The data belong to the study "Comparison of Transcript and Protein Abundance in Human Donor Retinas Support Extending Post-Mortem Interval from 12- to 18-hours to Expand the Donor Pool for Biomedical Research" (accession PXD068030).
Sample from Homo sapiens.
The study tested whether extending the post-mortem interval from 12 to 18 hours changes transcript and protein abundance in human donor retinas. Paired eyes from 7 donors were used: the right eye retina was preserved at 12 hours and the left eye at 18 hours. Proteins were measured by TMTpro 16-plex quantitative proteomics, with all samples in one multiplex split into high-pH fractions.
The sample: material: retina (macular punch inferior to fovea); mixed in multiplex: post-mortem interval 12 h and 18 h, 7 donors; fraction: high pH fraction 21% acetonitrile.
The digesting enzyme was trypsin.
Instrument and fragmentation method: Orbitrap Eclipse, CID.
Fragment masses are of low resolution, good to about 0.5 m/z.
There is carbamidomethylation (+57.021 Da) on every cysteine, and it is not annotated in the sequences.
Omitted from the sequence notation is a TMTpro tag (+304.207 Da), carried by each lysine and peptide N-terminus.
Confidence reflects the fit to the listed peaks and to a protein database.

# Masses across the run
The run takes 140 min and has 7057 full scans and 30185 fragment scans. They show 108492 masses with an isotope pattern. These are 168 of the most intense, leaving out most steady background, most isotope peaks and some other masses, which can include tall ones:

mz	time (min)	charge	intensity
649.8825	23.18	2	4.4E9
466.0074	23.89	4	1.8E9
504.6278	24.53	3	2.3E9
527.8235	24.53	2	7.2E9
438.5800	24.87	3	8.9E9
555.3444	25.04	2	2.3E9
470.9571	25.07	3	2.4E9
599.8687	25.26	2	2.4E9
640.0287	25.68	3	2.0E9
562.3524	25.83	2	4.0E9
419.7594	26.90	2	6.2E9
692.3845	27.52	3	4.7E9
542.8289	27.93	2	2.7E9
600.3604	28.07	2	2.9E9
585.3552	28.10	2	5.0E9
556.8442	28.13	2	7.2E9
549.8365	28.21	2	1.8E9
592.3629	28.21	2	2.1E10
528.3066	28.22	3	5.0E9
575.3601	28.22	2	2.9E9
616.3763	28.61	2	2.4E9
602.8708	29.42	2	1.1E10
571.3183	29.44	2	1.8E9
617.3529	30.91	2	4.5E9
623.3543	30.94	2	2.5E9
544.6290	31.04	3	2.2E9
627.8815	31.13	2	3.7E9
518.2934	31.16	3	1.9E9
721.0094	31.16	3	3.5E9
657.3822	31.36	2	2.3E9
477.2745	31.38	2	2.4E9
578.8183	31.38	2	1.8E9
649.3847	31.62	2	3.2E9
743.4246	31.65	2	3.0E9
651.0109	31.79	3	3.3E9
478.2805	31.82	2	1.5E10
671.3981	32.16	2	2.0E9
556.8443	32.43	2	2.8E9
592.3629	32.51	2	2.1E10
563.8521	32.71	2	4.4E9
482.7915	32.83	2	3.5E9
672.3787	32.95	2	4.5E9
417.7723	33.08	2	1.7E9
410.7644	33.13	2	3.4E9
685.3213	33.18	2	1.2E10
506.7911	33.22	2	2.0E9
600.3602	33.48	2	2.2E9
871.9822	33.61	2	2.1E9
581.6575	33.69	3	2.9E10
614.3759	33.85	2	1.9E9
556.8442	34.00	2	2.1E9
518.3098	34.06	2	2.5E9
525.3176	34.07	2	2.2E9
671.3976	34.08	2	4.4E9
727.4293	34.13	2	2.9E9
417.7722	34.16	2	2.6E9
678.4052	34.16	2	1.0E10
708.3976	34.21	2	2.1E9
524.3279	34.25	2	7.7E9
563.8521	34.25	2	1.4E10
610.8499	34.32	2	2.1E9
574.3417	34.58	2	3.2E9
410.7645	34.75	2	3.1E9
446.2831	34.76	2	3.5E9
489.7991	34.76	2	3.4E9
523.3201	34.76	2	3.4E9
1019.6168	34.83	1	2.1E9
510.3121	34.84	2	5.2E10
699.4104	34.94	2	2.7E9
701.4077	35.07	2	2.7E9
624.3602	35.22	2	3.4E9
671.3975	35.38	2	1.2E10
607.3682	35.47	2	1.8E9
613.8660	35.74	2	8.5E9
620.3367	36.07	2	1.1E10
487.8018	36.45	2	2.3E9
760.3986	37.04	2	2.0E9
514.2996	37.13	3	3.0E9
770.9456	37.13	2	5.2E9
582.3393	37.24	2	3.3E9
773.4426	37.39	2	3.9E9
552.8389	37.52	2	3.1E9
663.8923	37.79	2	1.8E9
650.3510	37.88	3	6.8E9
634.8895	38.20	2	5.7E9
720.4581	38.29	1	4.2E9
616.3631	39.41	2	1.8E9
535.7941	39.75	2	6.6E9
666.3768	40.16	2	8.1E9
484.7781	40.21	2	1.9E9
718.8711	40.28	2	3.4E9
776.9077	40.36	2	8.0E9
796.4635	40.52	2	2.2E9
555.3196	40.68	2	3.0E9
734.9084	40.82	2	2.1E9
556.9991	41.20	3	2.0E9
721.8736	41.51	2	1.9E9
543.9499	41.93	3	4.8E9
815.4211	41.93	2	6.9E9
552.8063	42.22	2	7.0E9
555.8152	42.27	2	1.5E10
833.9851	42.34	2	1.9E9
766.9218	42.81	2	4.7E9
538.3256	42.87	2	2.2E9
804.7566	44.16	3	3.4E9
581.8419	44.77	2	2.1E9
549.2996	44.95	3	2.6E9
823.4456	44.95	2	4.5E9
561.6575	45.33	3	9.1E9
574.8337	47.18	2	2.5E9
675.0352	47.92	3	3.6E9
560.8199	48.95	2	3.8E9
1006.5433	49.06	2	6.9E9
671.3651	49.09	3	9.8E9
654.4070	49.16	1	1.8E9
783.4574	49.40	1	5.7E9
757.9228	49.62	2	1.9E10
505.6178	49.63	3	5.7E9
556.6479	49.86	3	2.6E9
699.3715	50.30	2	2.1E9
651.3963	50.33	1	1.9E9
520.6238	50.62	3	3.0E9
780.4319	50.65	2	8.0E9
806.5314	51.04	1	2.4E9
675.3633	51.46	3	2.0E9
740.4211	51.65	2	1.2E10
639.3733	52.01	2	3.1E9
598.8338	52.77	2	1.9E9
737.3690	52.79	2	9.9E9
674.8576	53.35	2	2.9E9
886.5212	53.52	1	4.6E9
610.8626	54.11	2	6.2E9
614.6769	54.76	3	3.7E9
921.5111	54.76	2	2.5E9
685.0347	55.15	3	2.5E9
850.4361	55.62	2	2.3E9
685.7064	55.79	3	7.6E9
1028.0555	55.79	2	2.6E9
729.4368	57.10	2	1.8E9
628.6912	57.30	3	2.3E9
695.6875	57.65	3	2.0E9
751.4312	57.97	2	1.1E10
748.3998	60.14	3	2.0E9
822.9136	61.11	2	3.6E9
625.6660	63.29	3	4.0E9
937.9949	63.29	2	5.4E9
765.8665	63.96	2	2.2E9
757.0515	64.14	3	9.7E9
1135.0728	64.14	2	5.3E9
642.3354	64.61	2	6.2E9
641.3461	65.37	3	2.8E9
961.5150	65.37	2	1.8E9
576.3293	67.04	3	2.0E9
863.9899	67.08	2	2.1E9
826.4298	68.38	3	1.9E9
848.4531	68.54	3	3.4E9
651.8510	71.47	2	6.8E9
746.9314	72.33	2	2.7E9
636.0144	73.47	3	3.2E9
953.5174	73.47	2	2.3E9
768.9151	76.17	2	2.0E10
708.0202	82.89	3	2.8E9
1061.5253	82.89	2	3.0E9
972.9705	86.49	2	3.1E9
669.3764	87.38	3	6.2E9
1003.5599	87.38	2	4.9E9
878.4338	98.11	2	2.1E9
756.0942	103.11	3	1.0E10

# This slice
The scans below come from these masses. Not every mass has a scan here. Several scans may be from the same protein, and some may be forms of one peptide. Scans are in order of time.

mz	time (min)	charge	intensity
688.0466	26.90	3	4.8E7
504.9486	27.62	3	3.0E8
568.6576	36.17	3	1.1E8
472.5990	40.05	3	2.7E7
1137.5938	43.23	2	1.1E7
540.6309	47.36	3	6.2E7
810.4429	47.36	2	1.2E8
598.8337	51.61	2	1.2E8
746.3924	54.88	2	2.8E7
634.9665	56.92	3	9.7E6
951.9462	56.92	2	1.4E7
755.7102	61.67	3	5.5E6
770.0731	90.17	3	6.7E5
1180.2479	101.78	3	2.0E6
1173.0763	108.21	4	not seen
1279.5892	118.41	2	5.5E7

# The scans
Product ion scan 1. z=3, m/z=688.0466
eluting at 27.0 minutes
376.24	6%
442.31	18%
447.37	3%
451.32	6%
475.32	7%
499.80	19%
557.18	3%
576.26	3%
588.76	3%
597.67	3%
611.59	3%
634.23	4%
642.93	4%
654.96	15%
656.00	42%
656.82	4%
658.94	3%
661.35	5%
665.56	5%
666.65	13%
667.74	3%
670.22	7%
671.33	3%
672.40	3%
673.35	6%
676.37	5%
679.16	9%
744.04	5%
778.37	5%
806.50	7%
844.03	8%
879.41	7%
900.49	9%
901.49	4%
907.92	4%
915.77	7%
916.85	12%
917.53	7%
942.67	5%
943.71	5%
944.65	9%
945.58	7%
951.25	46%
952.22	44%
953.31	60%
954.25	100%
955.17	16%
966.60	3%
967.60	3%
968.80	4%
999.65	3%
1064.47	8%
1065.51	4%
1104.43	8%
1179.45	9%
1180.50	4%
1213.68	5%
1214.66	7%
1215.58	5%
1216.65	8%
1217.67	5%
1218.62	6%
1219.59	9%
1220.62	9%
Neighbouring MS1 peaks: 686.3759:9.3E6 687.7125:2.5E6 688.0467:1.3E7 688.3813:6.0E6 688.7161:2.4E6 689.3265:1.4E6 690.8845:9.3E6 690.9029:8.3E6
Assignment: AAEDSGGGDDKK - 90%
Source protein: Cone cGMP-specific 3',5'-cyclic phosphodiesterase subunit alpha' (PDE6C, P51160)
Peak assignments: b1 376.24, y2++ 442.31, b2 447.37, y1 451.32, b8++ 475.32, y3++ 499.80, b3 576.26, y7++ 642.93, b4-H2O 673.35, y9++ 744.04, b5 778.37, b11++ 806.50, y11++ 844.03, b9 1064.47, b9 isotope 1065.51, b10 1179.45, b10 isotope 1180.50

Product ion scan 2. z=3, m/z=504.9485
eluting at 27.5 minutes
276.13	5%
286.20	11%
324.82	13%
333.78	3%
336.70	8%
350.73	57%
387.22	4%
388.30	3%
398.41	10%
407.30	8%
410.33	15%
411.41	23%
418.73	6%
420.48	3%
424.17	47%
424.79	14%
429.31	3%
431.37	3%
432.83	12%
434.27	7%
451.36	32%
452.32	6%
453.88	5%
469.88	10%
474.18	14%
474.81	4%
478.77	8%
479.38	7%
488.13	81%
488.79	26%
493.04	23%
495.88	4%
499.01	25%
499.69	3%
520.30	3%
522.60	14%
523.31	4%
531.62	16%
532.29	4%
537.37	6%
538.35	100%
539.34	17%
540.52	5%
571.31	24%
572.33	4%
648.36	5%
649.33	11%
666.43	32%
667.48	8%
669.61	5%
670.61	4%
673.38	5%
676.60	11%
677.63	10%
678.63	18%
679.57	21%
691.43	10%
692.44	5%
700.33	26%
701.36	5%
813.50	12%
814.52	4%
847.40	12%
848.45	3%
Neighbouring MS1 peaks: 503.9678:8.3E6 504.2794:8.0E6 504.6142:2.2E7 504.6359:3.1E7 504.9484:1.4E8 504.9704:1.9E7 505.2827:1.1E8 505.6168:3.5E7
Assignment: EHEFQSK - 99%
Source protein: V-type proton ATPase subunit G 2 (ATP6V1G2, O95670)
Peak assignments: b2++ 286.20, b3++ 350.73, y4-H2O++ 398.41, y4++ 407.30, b4++ 424.17, y1 451.36, y1 isotope 452.32, b5++ 488.13, precursor-H2O+++ 499.01, y2-H2O 520.30, y2 538.35, y2 isotope 539.34, b2 571.31, b2 isotope 572.33, y3-H2O 648.36, y3-NH3 649.33, y3 666.43, y3 isotope 667.48, b3 700.33, b3 isotope 701.36, y4 813.50, y4 isotope 814.52, b4 847.40, b4 isotope 848.45

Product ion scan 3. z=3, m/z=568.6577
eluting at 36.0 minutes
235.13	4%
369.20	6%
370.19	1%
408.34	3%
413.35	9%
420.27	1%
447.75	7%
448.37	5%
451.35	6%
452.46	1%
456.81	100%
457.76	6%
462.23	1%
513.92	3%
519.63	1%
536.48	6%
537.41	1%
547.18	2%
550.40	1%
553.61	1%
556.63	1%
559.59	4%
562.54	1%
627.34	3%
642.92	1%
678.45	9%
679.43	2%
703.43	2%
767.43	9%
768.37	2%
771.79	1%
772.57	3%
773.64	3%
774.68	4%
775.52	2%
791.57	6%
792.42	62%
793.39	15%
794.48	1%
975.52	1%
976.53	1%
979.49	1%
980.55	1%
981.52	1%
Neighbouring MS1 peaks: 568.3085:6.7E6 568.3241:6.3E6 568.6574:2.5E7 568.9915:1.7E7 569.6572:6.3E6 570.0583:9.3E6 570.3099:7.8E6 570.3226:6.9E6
Assignment: DSVADPHNLK - 98%
Source protein: Oxaloacetate tautomerase FAHD2B, mitochondrial (FAHD2B, Q6P2I3) (or a close relative)
Peak assignments: y4++ 408.34, y5-H2O++ 447.75, y1 451.35, y1 isotope 452.46, y5++ 456.81, b7++ 513.92, b9++ 627.34, y3 678.45, y3 isotope 679.43, b5 792.42, b5 isotope 793.39

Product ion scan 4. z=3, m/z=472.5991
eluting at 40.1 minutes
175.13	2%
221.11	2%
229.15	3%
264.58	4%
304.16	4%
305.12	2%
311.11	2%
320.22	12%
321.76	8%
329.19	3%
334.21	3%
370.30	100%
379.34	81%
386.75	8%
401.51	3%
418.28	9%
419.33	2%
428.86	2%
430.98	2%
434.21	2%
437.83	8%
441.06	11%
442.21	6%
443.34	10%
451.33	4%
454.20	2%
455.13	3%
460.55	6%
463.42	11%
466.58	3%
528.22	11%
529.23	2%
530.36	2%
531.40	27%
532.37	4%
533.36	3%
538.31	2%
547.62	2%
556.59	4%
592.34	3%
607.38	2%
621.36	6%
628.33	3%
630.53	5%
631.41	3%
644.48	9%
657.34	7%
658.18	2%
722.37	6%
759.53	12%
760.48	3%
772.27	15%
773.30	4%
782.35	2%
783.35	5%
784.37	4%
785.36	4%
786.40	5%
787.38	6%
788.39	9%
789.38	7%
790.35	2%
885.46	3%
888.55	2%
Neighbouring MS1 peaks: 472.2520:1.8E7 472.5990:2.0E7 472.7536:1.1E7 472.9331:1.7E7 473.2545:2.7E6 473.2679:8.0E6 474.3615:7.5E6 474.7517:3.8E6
Assignment: LILDESHER - 99%
Source protein: U6 snRNA-associated Sm-like protein LSm8 (LSM8, O95777)
Peak assignments: y1 175.13, y2 304.16, y5-H2O++ 320.22, y5++ 329.19, y6++ 386.75, b1 418.28, b1 isotope 419.33, y3 441.06, y7++ 443.34, y4 528.22, y4 isotope 529.23, b2 531.40, b2 isotope 532.37, b8++ 621.36, b3 644.48, y5 657.34, y5 isotope 658.18, b4 759.53, b4 isotope 760.48, y6 772.27, y6 isotope 773.30, y7 885.46, b5 888.55

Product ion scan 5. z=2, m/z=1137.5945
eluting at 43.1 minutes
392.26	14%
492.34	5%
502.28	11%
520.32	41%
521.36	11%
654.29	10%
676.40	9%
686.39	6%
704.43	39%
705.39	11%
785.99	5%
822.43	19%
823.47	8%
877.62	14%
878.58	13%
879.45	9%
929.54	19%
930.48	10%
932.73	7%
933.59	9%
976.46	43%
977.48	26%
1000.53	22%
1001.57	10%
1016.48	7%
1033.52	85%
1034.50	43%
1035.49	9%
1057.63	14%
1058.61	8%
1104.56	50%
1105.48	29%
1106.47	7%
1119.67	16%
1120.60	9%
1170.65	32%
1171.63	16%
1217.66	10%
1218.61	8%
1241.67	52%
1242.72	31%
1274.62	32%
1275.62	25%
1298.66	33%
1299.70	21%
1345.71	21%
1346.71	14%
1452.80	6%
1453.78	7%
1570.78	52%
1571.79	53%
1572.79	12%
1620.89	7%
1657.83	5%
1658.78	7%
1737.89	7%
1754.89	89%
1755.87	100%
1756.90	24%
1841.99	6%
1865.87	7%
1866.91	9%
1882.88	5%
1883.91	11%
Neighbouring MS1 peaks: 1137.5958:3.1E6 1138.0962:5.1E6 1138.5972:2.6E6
Assignment: SQPSPQAGLAGPGPAGYSTAR - 99%
Source protein: Synaptojanin-1 (SYNJ1, O43426)
Peak assignments: b1 392.26, a2 492.34, b2-H2O 502.28, b2 520.32, b2 isotope 521.36, y6 654.29, a4 676.40, b4-H2O 686.39, b4 704.43, b4 isotope 705.39, y17++ 785.99, y8 822.43, y8 isotope 823.47, y9 879.45, b6 929.54, b6 isotope 930.48, y10 976.46, y10 isotope 977.48, b7 1000.53, b7 isotope 1001.57, y11-NH3 1016.48, y11 1033.52, y11 isotope 1034.50, b8 1057.63, b8 isotope 1058.61, y12 1104.56, y12 isotope 1105.48, b9 1170.65, b9 isotope 1171.63, y13 1217.66, y13 isotope 1218.61, b10 1241.67, b10 isotope 1242.72, y14 1274.62, y14 isotope 1275.62, b11 1298.66, b11 isotope 1299.70, y15 1345.71, y15 isotope 1346.71, b13 1452.80, y17 1570.78, y17 isotope 1571.79, b15 1620.89, y18 1657.83, y18 isotope 1658.78, y19-NH3 1737.89, y19 1754.89, y19 isotope 1755.87, y20-NH3 1865.87, y20-NH3 isotope 1866.91, y20 1882.88

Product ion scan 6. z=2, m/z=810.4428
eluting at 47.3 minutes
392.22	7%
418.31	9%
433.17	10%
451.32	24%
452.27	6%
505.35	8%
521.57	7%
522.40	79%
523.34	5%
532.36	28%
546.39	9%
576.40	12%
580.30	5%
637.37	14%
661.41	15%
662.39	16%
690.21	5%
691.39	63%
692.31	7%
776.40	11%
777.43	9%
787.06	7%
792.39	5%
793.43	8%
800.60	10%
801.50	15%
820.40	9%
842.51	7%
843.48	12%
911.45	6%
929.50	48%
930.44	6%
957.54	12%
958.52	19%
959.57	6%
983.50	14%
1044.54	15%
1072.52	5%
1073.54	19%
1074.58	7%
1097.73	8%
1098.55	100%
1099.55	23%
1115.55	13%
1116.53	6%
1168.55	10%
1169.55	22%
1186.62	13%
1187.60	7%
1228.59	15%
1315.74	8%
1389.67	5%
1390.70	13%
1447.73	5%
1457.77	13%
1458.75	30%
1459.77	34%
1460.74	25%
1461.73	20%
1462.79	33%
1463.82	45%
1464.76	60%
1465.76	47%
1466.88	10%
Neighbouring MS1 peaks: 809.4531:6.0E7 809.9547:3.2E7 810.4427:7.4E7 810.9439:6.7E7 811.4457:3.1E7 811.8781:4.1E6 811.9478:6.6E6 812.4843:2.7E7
Assignment: SLADEYDAK - 99%
Source protein: Cone cGMP-specific 3',5'-cyclic phosphodiesterase subunit alpha' (PDE6C, P51160)
Peak assignments: b1 392.22, y1 451.32, y1 isotope 452.27, y2 522.40, y2 isotope 523.34, b3 576.40, y3 637.37, b4 691.39, b4 isotope 692.31, a5 792.39, precursor-H2O++ 801.50, b5 820.40, y5-H2O 911.45, y5 929.50, y5 isotope 930.44, b6 983.50, y6 1044.54, b7 1098.55, b7 isotope 1099.55, y7 1115.55, y7 isotope 1116.53, b8 1169.55, y8 1228.59

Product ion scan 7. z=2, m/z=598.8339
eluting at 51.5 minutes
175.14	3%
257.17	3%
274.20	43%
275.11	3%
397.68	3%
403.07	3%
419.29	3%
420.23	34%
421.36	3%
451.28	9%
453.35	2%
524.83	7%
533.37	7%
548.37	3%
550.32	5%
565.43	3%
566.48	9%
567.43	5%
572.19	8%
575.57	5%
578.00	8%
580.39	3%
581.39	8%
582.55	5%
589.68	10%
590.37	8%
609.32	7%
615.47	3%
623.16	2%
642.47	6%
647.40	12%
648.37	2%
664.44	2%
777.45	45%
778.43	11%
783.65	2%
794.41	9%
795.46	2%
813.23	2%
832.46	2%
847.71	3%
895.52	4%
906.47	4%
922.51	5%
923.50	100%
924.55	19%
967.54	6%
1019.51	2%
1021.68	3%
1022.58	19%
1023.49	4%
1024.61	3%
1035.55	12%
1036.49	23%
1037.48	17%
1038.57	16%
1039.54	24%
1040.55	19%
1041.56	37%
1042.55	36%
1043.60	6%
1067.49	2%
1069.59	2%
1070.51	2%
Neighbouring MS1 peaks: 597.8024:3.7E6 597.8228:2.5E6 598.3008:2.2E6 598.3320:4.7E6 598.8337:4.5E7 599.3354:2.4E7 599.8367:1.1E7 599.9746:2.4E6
Assignment: DLNFEVR - 99%
Source protein: ATP-binding cassette sub-family D member 3 (ABCD3, P28288)
Peak assignments: y1 175.14, y2-NH3 257.17, y2 274.20, b1 420.23, b1 isotope 421.36, b2 533.37, y4 550.32, precursor-H2O++ 589.68, b3 647.40, b3 isotope 648.37, y5 664.44, y6 777.45, y6 isotope 778.43, b4 794.41, b4 isotope 795.46, a5 895.52, b5-NH3 906.47, b5 923.50, b5 isotope 924.55, b6 1022.58, b6 isotope 1023.49

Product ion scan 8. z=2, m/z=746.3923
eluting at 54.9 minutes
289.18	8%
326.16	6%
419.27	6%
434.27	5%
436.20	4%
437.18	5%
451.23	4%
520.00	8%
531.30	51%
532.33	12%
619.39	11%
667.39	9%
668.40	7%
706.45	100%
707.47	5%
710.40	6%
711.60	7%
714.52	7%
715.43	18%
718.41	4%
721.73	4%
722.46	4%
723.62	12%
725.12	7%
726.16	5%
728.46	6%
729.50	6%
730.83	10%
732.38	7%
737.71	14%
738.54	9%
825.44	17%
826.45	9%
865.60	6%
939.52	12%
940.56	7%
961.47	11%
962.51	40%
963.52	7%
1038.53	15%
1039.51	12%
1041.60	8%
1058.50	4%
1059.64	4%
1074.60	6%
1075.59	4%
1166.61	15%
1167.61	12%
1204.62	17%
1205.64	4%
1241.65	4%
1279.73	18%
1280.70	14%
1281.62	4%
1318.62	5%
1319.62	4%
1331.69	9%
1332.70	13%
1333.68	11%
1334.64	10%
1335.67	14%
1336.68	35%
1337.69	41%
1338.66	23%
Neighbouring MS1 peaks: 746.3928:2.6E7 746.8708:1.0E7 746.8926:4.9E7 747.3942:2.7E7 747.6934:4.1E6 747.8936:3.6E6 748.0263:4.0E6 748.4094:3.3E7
Assignment: EYLDNVQLGH - 99%
Source protein: ATP-binding cassette sub-family D member 3 (ABCD3, P28288)
Peak assignments: y3 326.16, b1 434.27, y4-H2O 436.20, y4-NH3 437.18, y6 667.39, b3 710.40, precursor-H2O++ 737.71, b4 825.44, b4 isotope 826.45, b5 939.52, b5 isotope 940.56, b6 1038.53, b6 isotope 1039.51, y9-NH3 1041.60, y9 1058.50, b7 1166.61, b7 isotope 1167.61, b8 1279.73, b8 isotope 1280.70, b9-H2O 1318.62, b9 1336.68

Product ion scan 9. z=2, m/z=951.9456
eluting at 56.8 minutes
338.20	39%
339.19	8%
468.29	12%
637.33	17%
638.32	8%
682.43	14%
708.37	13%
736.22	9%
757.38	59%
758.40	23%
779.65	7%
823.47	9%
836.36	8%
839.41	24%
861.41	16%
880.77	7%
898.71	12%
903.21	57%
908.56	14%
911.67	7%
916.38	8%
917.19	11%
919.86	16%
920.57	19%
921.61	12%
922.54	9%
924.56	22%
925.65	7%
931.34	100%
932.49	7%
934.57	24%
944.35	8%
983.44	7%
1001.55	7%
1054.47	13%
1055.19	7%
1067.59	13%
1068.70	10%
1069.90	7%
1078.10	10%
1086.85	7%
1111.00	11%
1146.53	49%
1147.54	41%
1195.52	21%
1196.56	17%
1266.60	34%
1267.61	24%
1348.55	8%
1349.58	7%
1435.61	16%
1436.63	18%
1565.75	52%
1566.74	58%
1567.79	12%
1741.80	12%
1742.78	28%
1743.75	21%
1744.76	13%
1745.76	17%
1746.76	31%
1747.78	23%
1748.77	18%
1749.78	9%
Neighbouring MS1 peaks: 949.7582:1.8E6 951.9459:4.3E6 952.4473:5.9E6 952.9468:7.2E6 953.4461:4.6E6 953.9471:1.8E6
Assignment: YSSDYFQAPSDYR - 99%
Source protein: Galectin-3-binding protein (LGALS3BP, Q08380)
Peak assignments: y2 338.20, b1 468.29, y5 637.33, y5 isotope 638.32, y6 708.37, b4 757.38, b4 isotope 758.40, y7 836.36, b5 920.57, b5 isotope 921.61, y8 983.44, b6 1067.59, b6 isotope 1068.70, y9 1146.53, y9 isotope 1147.54, b7 1195.52, b7 isotope 1196.56, b8 1266.60, b8 isotope 1267.61, y11 1348.55, y11 isotope 1349.58, y12 1435.61, y12 isotope 1436.63, b11 1565.75, b11 isotope 1566.74

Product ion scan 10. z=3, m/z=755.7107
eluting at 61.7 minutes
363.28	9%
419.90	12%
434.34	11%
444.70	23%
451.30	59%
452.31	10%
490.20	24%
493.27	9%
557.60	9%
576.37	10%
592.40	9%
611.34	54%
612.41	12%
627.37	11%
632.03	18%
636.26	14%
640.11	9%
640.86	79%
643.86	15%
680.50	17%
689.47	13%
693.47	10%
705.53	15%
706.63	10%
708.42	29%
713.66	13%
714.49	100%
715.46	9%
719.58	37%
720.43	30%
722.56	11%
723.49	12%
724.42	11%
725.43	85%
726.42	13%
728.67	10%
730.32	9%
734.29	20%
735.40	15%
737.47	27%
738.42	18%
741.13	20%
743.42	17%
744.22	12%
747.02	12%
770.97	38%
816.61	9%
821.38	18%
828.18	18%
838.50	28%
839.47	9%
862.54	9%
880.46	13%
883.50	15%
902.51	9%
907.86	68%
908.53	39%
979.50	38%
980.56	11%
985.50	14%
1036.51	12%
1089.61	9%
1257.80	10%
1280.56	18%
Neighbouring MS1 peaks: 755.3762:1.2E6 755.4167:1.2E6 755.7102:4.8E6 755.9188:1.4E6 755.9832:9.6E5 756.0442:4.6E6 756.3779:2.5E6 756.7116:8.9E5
Assignment: ESAQCVGDEFLNCK - 99%
Source protein: Sorting nexin-8 (SNX8, Q9Y5X2)
Peak assignments: y3++ 363.28, y4++ 419.90, b1 or y1-NH3 434.34, y1 451.30, y1 isotope 452.31, a2 or y5++ 493.27, b8++ 576.37, b3 592.40, y2 611.34, y2 isotope 612.41, b9++ 640.86, y8++ 643.86, y9++ 693.47, b10-H2O++ 705.53, y3-NH3 708.42, b10++ 714.49, y3 725.43, y3 isotope 726.42, b11++ 770.97, b12++ 828.18, y4 838.50, y4 isotope 839.47, b5 880.46, b13++ 907.86, b6 979.50, b6 isotope 980.56, y5 985.50, b7 1036.51, b9 1280.56

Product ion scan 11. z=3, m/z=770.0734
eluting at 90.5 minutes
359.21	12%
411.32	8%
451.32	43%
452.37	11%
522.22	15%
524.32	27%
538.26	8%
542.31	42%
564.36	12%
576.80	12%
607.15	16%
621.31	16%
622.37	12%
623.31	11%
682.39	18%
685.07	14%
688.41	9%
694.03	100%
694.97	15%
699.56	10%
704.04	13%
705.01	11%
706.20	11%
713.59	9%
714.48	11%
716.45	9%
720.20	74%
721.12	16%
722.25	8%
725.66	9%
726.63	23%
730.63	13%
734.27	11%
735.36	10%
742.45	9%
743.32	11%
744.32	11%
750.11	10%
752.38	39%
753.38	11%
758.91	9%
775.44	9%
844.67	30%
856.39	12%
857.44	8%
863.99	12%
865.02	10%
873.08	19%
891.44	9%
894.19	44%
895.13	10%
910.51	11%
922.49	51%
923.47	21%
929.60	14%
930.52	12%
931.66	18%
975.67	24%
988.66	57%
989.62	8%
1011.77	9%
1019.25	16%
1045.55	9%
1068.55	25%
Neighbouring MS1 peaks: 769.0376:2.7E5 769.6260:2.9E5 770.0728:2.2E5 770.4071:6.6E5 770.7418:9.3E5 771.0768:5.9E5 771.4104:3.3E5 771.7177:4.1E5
Assignment: DLIEFPPDDIEVVYSPR - 90%
Source protein: Dedicator of cytokinesis protein 7 (DOCK7, Q96N67)
Peak assignments: y3 359.21, y4 522.22, y5 621.31, y12++ 694.03, y6 720.20, y6 isotope 721.12, b10++ 730.63, b4 775.44, b12++ 844.67, b13++ 894.19, b5 922.49, b5 isotope 923.47, b14++ 975.67, b15++ 1019.25

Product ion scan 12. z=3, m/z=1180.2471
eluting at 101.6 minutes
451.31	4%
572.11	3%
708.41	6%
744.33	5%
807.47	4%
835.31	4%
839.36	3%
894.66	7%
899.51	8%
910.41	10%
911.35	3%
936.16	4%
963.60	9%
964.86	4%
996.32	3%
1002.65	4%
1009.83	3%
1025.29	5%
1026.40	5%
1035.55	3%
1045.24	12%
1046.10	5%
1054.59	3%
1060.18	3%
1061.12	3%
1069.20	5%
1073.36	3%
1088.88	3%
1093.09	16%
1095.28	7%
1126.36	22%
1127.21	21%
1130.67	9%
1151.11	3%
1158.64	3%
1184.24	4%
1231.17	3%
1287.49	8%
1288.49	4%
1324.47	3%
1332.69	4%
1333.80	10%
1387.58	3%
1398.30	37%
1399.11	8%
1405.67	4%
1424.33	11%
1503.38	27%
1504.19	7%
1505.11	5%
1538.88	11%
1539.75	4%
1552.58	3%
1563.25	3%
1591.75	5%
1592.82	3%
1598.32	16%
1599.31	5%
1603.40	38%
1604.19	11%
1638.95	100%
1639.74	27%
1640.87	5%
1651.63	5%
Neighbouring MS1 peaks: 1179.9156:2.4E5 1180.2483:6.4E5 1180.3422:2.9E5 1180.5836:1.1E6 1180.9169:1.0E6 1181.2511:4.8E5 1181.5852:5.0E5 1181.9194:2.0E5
Assignment: IEVEQALAHPYLEQYYDPSDEPIAEAPF - 90%
Source protein: Mitogen-activated protein kinase 1 (MAPK1, P28482)
Peak assignments: y7 744.33, b13++ 899.51, b14++ 963.60, b15++ 1045.24, b16++ 1126.36, a8 1130.67, b8 1158.64, b17++ 1184.24, y12 1287.49, y12 isotope 1288.49, b20++ 1333.80, b21++ 1398.30, b23++ 1503.38, b24++ or b11-NH3 1538.88, b25++ 1603.40, b26++ 1638.95

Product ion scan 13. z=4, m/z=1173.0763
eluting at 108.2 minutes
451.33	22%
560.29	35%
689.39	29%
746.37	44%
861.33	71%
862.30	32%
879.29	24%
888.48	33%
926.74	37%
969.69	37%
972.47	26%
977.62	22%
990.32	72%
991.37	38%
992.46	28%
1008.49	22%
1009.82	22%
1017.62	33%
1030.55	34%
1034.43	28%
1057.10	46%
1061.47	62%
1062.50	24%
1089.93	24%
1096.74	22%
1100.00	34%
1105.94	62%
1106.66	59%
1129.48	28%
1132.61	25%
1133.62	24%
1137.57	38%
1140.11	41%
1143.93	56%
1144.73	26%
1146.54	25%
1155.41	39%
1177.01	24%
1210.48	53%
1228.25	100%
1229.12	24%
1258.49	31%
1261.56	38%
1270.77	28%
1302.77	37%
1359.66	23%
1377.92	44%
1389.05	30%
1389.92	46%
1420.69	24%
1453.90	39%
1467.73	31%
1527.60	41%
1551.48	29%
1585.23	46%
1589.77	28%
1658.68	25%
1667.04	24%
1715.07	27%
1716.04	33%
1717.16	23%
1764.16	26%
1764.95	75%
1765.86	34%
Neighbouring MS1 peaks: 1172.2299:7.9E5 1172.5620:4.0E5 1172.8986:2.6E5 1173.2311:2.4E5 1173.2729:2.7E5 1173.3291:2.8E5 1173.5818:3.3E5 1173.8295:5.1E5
Assignment: IGNEGLAADLTDDPDTEEALKEFDFLVTAEDGEGAGEAR - 90%
Source protein: Striatin-3 (STRN3, Q13033)
Peak assignments: y6 560.29, y7 689.39, y8 746.37, y9 861.33, y9 isotope 862.30, b6 888.48, y10-H2O 972.47, y10 990.32, y10 isotope 991.37, b8 1030.55, y26+++ 1034.43, y11 1061.47, y11 isotope 1062.50, y13 1261.56, b11 1359.66, b21++ 1389.05, b22++ 1453.90, b23++ 1527.60, b24++ 1585.23, b13 1589.77, b25++ 1658.68, b26++ 1715.07

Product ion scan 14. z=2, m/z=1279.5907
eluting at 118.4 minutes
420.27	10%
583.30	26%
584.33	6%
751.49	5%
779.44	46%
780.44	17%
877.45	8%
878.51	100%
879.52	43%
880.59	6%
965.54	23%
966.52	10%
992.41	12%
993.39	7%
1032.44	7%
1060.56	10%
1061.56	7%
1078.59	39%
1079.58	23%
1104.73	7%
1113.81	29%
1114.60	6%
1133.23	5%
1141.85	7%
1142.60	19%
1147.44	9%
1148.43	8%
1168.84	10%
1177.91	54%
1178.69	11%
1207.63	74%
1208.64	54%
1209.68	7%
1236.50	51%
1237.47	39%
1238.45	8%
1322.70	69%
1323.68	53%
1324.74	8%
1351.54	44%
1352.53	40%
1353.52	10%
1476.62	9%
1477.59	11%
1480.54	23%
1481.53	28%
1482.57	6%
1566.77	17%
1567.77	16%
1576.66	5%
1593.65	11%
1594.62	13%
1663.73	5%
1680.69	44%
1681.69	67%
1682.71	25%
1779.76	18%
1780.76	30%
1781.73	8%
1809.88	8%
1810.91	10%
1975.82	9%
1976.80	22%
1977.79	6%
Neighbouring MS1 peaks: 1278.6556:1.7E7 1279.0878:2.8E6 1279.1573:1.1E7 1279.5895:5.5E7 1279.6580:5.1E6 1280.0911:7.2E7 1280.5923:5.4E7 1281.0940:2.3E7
Assignment: SLDGLSEACGGAGSSGSAESGAGGGR - 60%
Source protein: BLOC-1-related complex subunit 6 (BORCS6, Q96GS4), if the peptide is right
Peak assignments: b6 877.45, y12 992.41, y12 isotope 993.39, b8-NH3 1060.56, y15 1207.63, y15 isotope 1208.64, b11 1351.54, b11 isotope 1352.53, y18 1481.53, y18 isotope 1482.57, b14 1566.77, b14 isotope 1567.77, y20-H2O 1663.73, y20 1681.69, y20 isotope 1682.71, b17-H2O 1779.76

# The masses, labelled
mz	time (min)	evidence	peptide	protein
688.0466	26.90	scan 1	AAEDSGGGDDKK	PDE6C
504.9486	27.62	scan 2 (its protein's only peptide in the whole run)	EHEFQSK	ATP6V1G2 (rests on one peptide)
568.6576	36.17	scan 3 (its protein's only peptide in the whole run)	DSVADPHNLK	FAHD2B (or a close relative) (rests on one peptide)
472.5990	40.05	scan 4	LILDESHER	LSM8
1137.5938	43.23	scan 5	SQPSPQAGLAGPGPAGYSTAR	SYNJ1
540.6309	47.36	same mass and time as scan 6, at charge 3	SLADEYDAK	PDE6C
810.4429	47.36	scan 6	SLADEYDAK	PDE6C
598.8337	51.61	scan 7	DLNFEVR	ABCD3
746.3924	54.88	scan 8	EYLDNVQLGH	ABCD3
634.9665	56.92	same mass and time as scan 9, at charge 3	YSSDYFQAPSDYR	LGALS3BP
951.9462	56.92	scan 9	YSSDYFQAPSDYR	LGALS3BP
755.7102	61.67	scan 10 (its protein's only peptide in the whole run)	ESAQCVGDEFLNCK	SNX8 (rests on one peptide)
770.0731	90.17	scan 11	DLIEFPPDDIEVVYSPR	DOCK7
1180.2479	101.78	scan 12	IEVEQALAHPYLEQYYDPSDEPIAEAPF	MAPK1
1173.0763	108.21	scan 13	IGNEGLAADLTDDPDTEEALKEFDFLVTAEDGEGAGEAR	STRN3
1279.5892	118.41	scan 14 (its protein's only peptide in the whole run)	SLDGLSEACGGAGSSGSAESGAGGGR (uncertain)	BORCS6, if the peptide is right (rests on one peptide)

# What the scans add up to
- Scans 1 and 6: 2 peptides of Cone cGMP-specific 3',5'-cyclic phosphodiesterase subunit alpha' (PDE6C, P51160). These scans cover residues 814-822 and 840-851 of its 858 residues.
- Scans 7 and 8: 2 peptides of ATP-binding cassette sub-family D member 3 (ABCD3, P28288). These scans cover residues 458-464 and 544-553 of its 659 residues.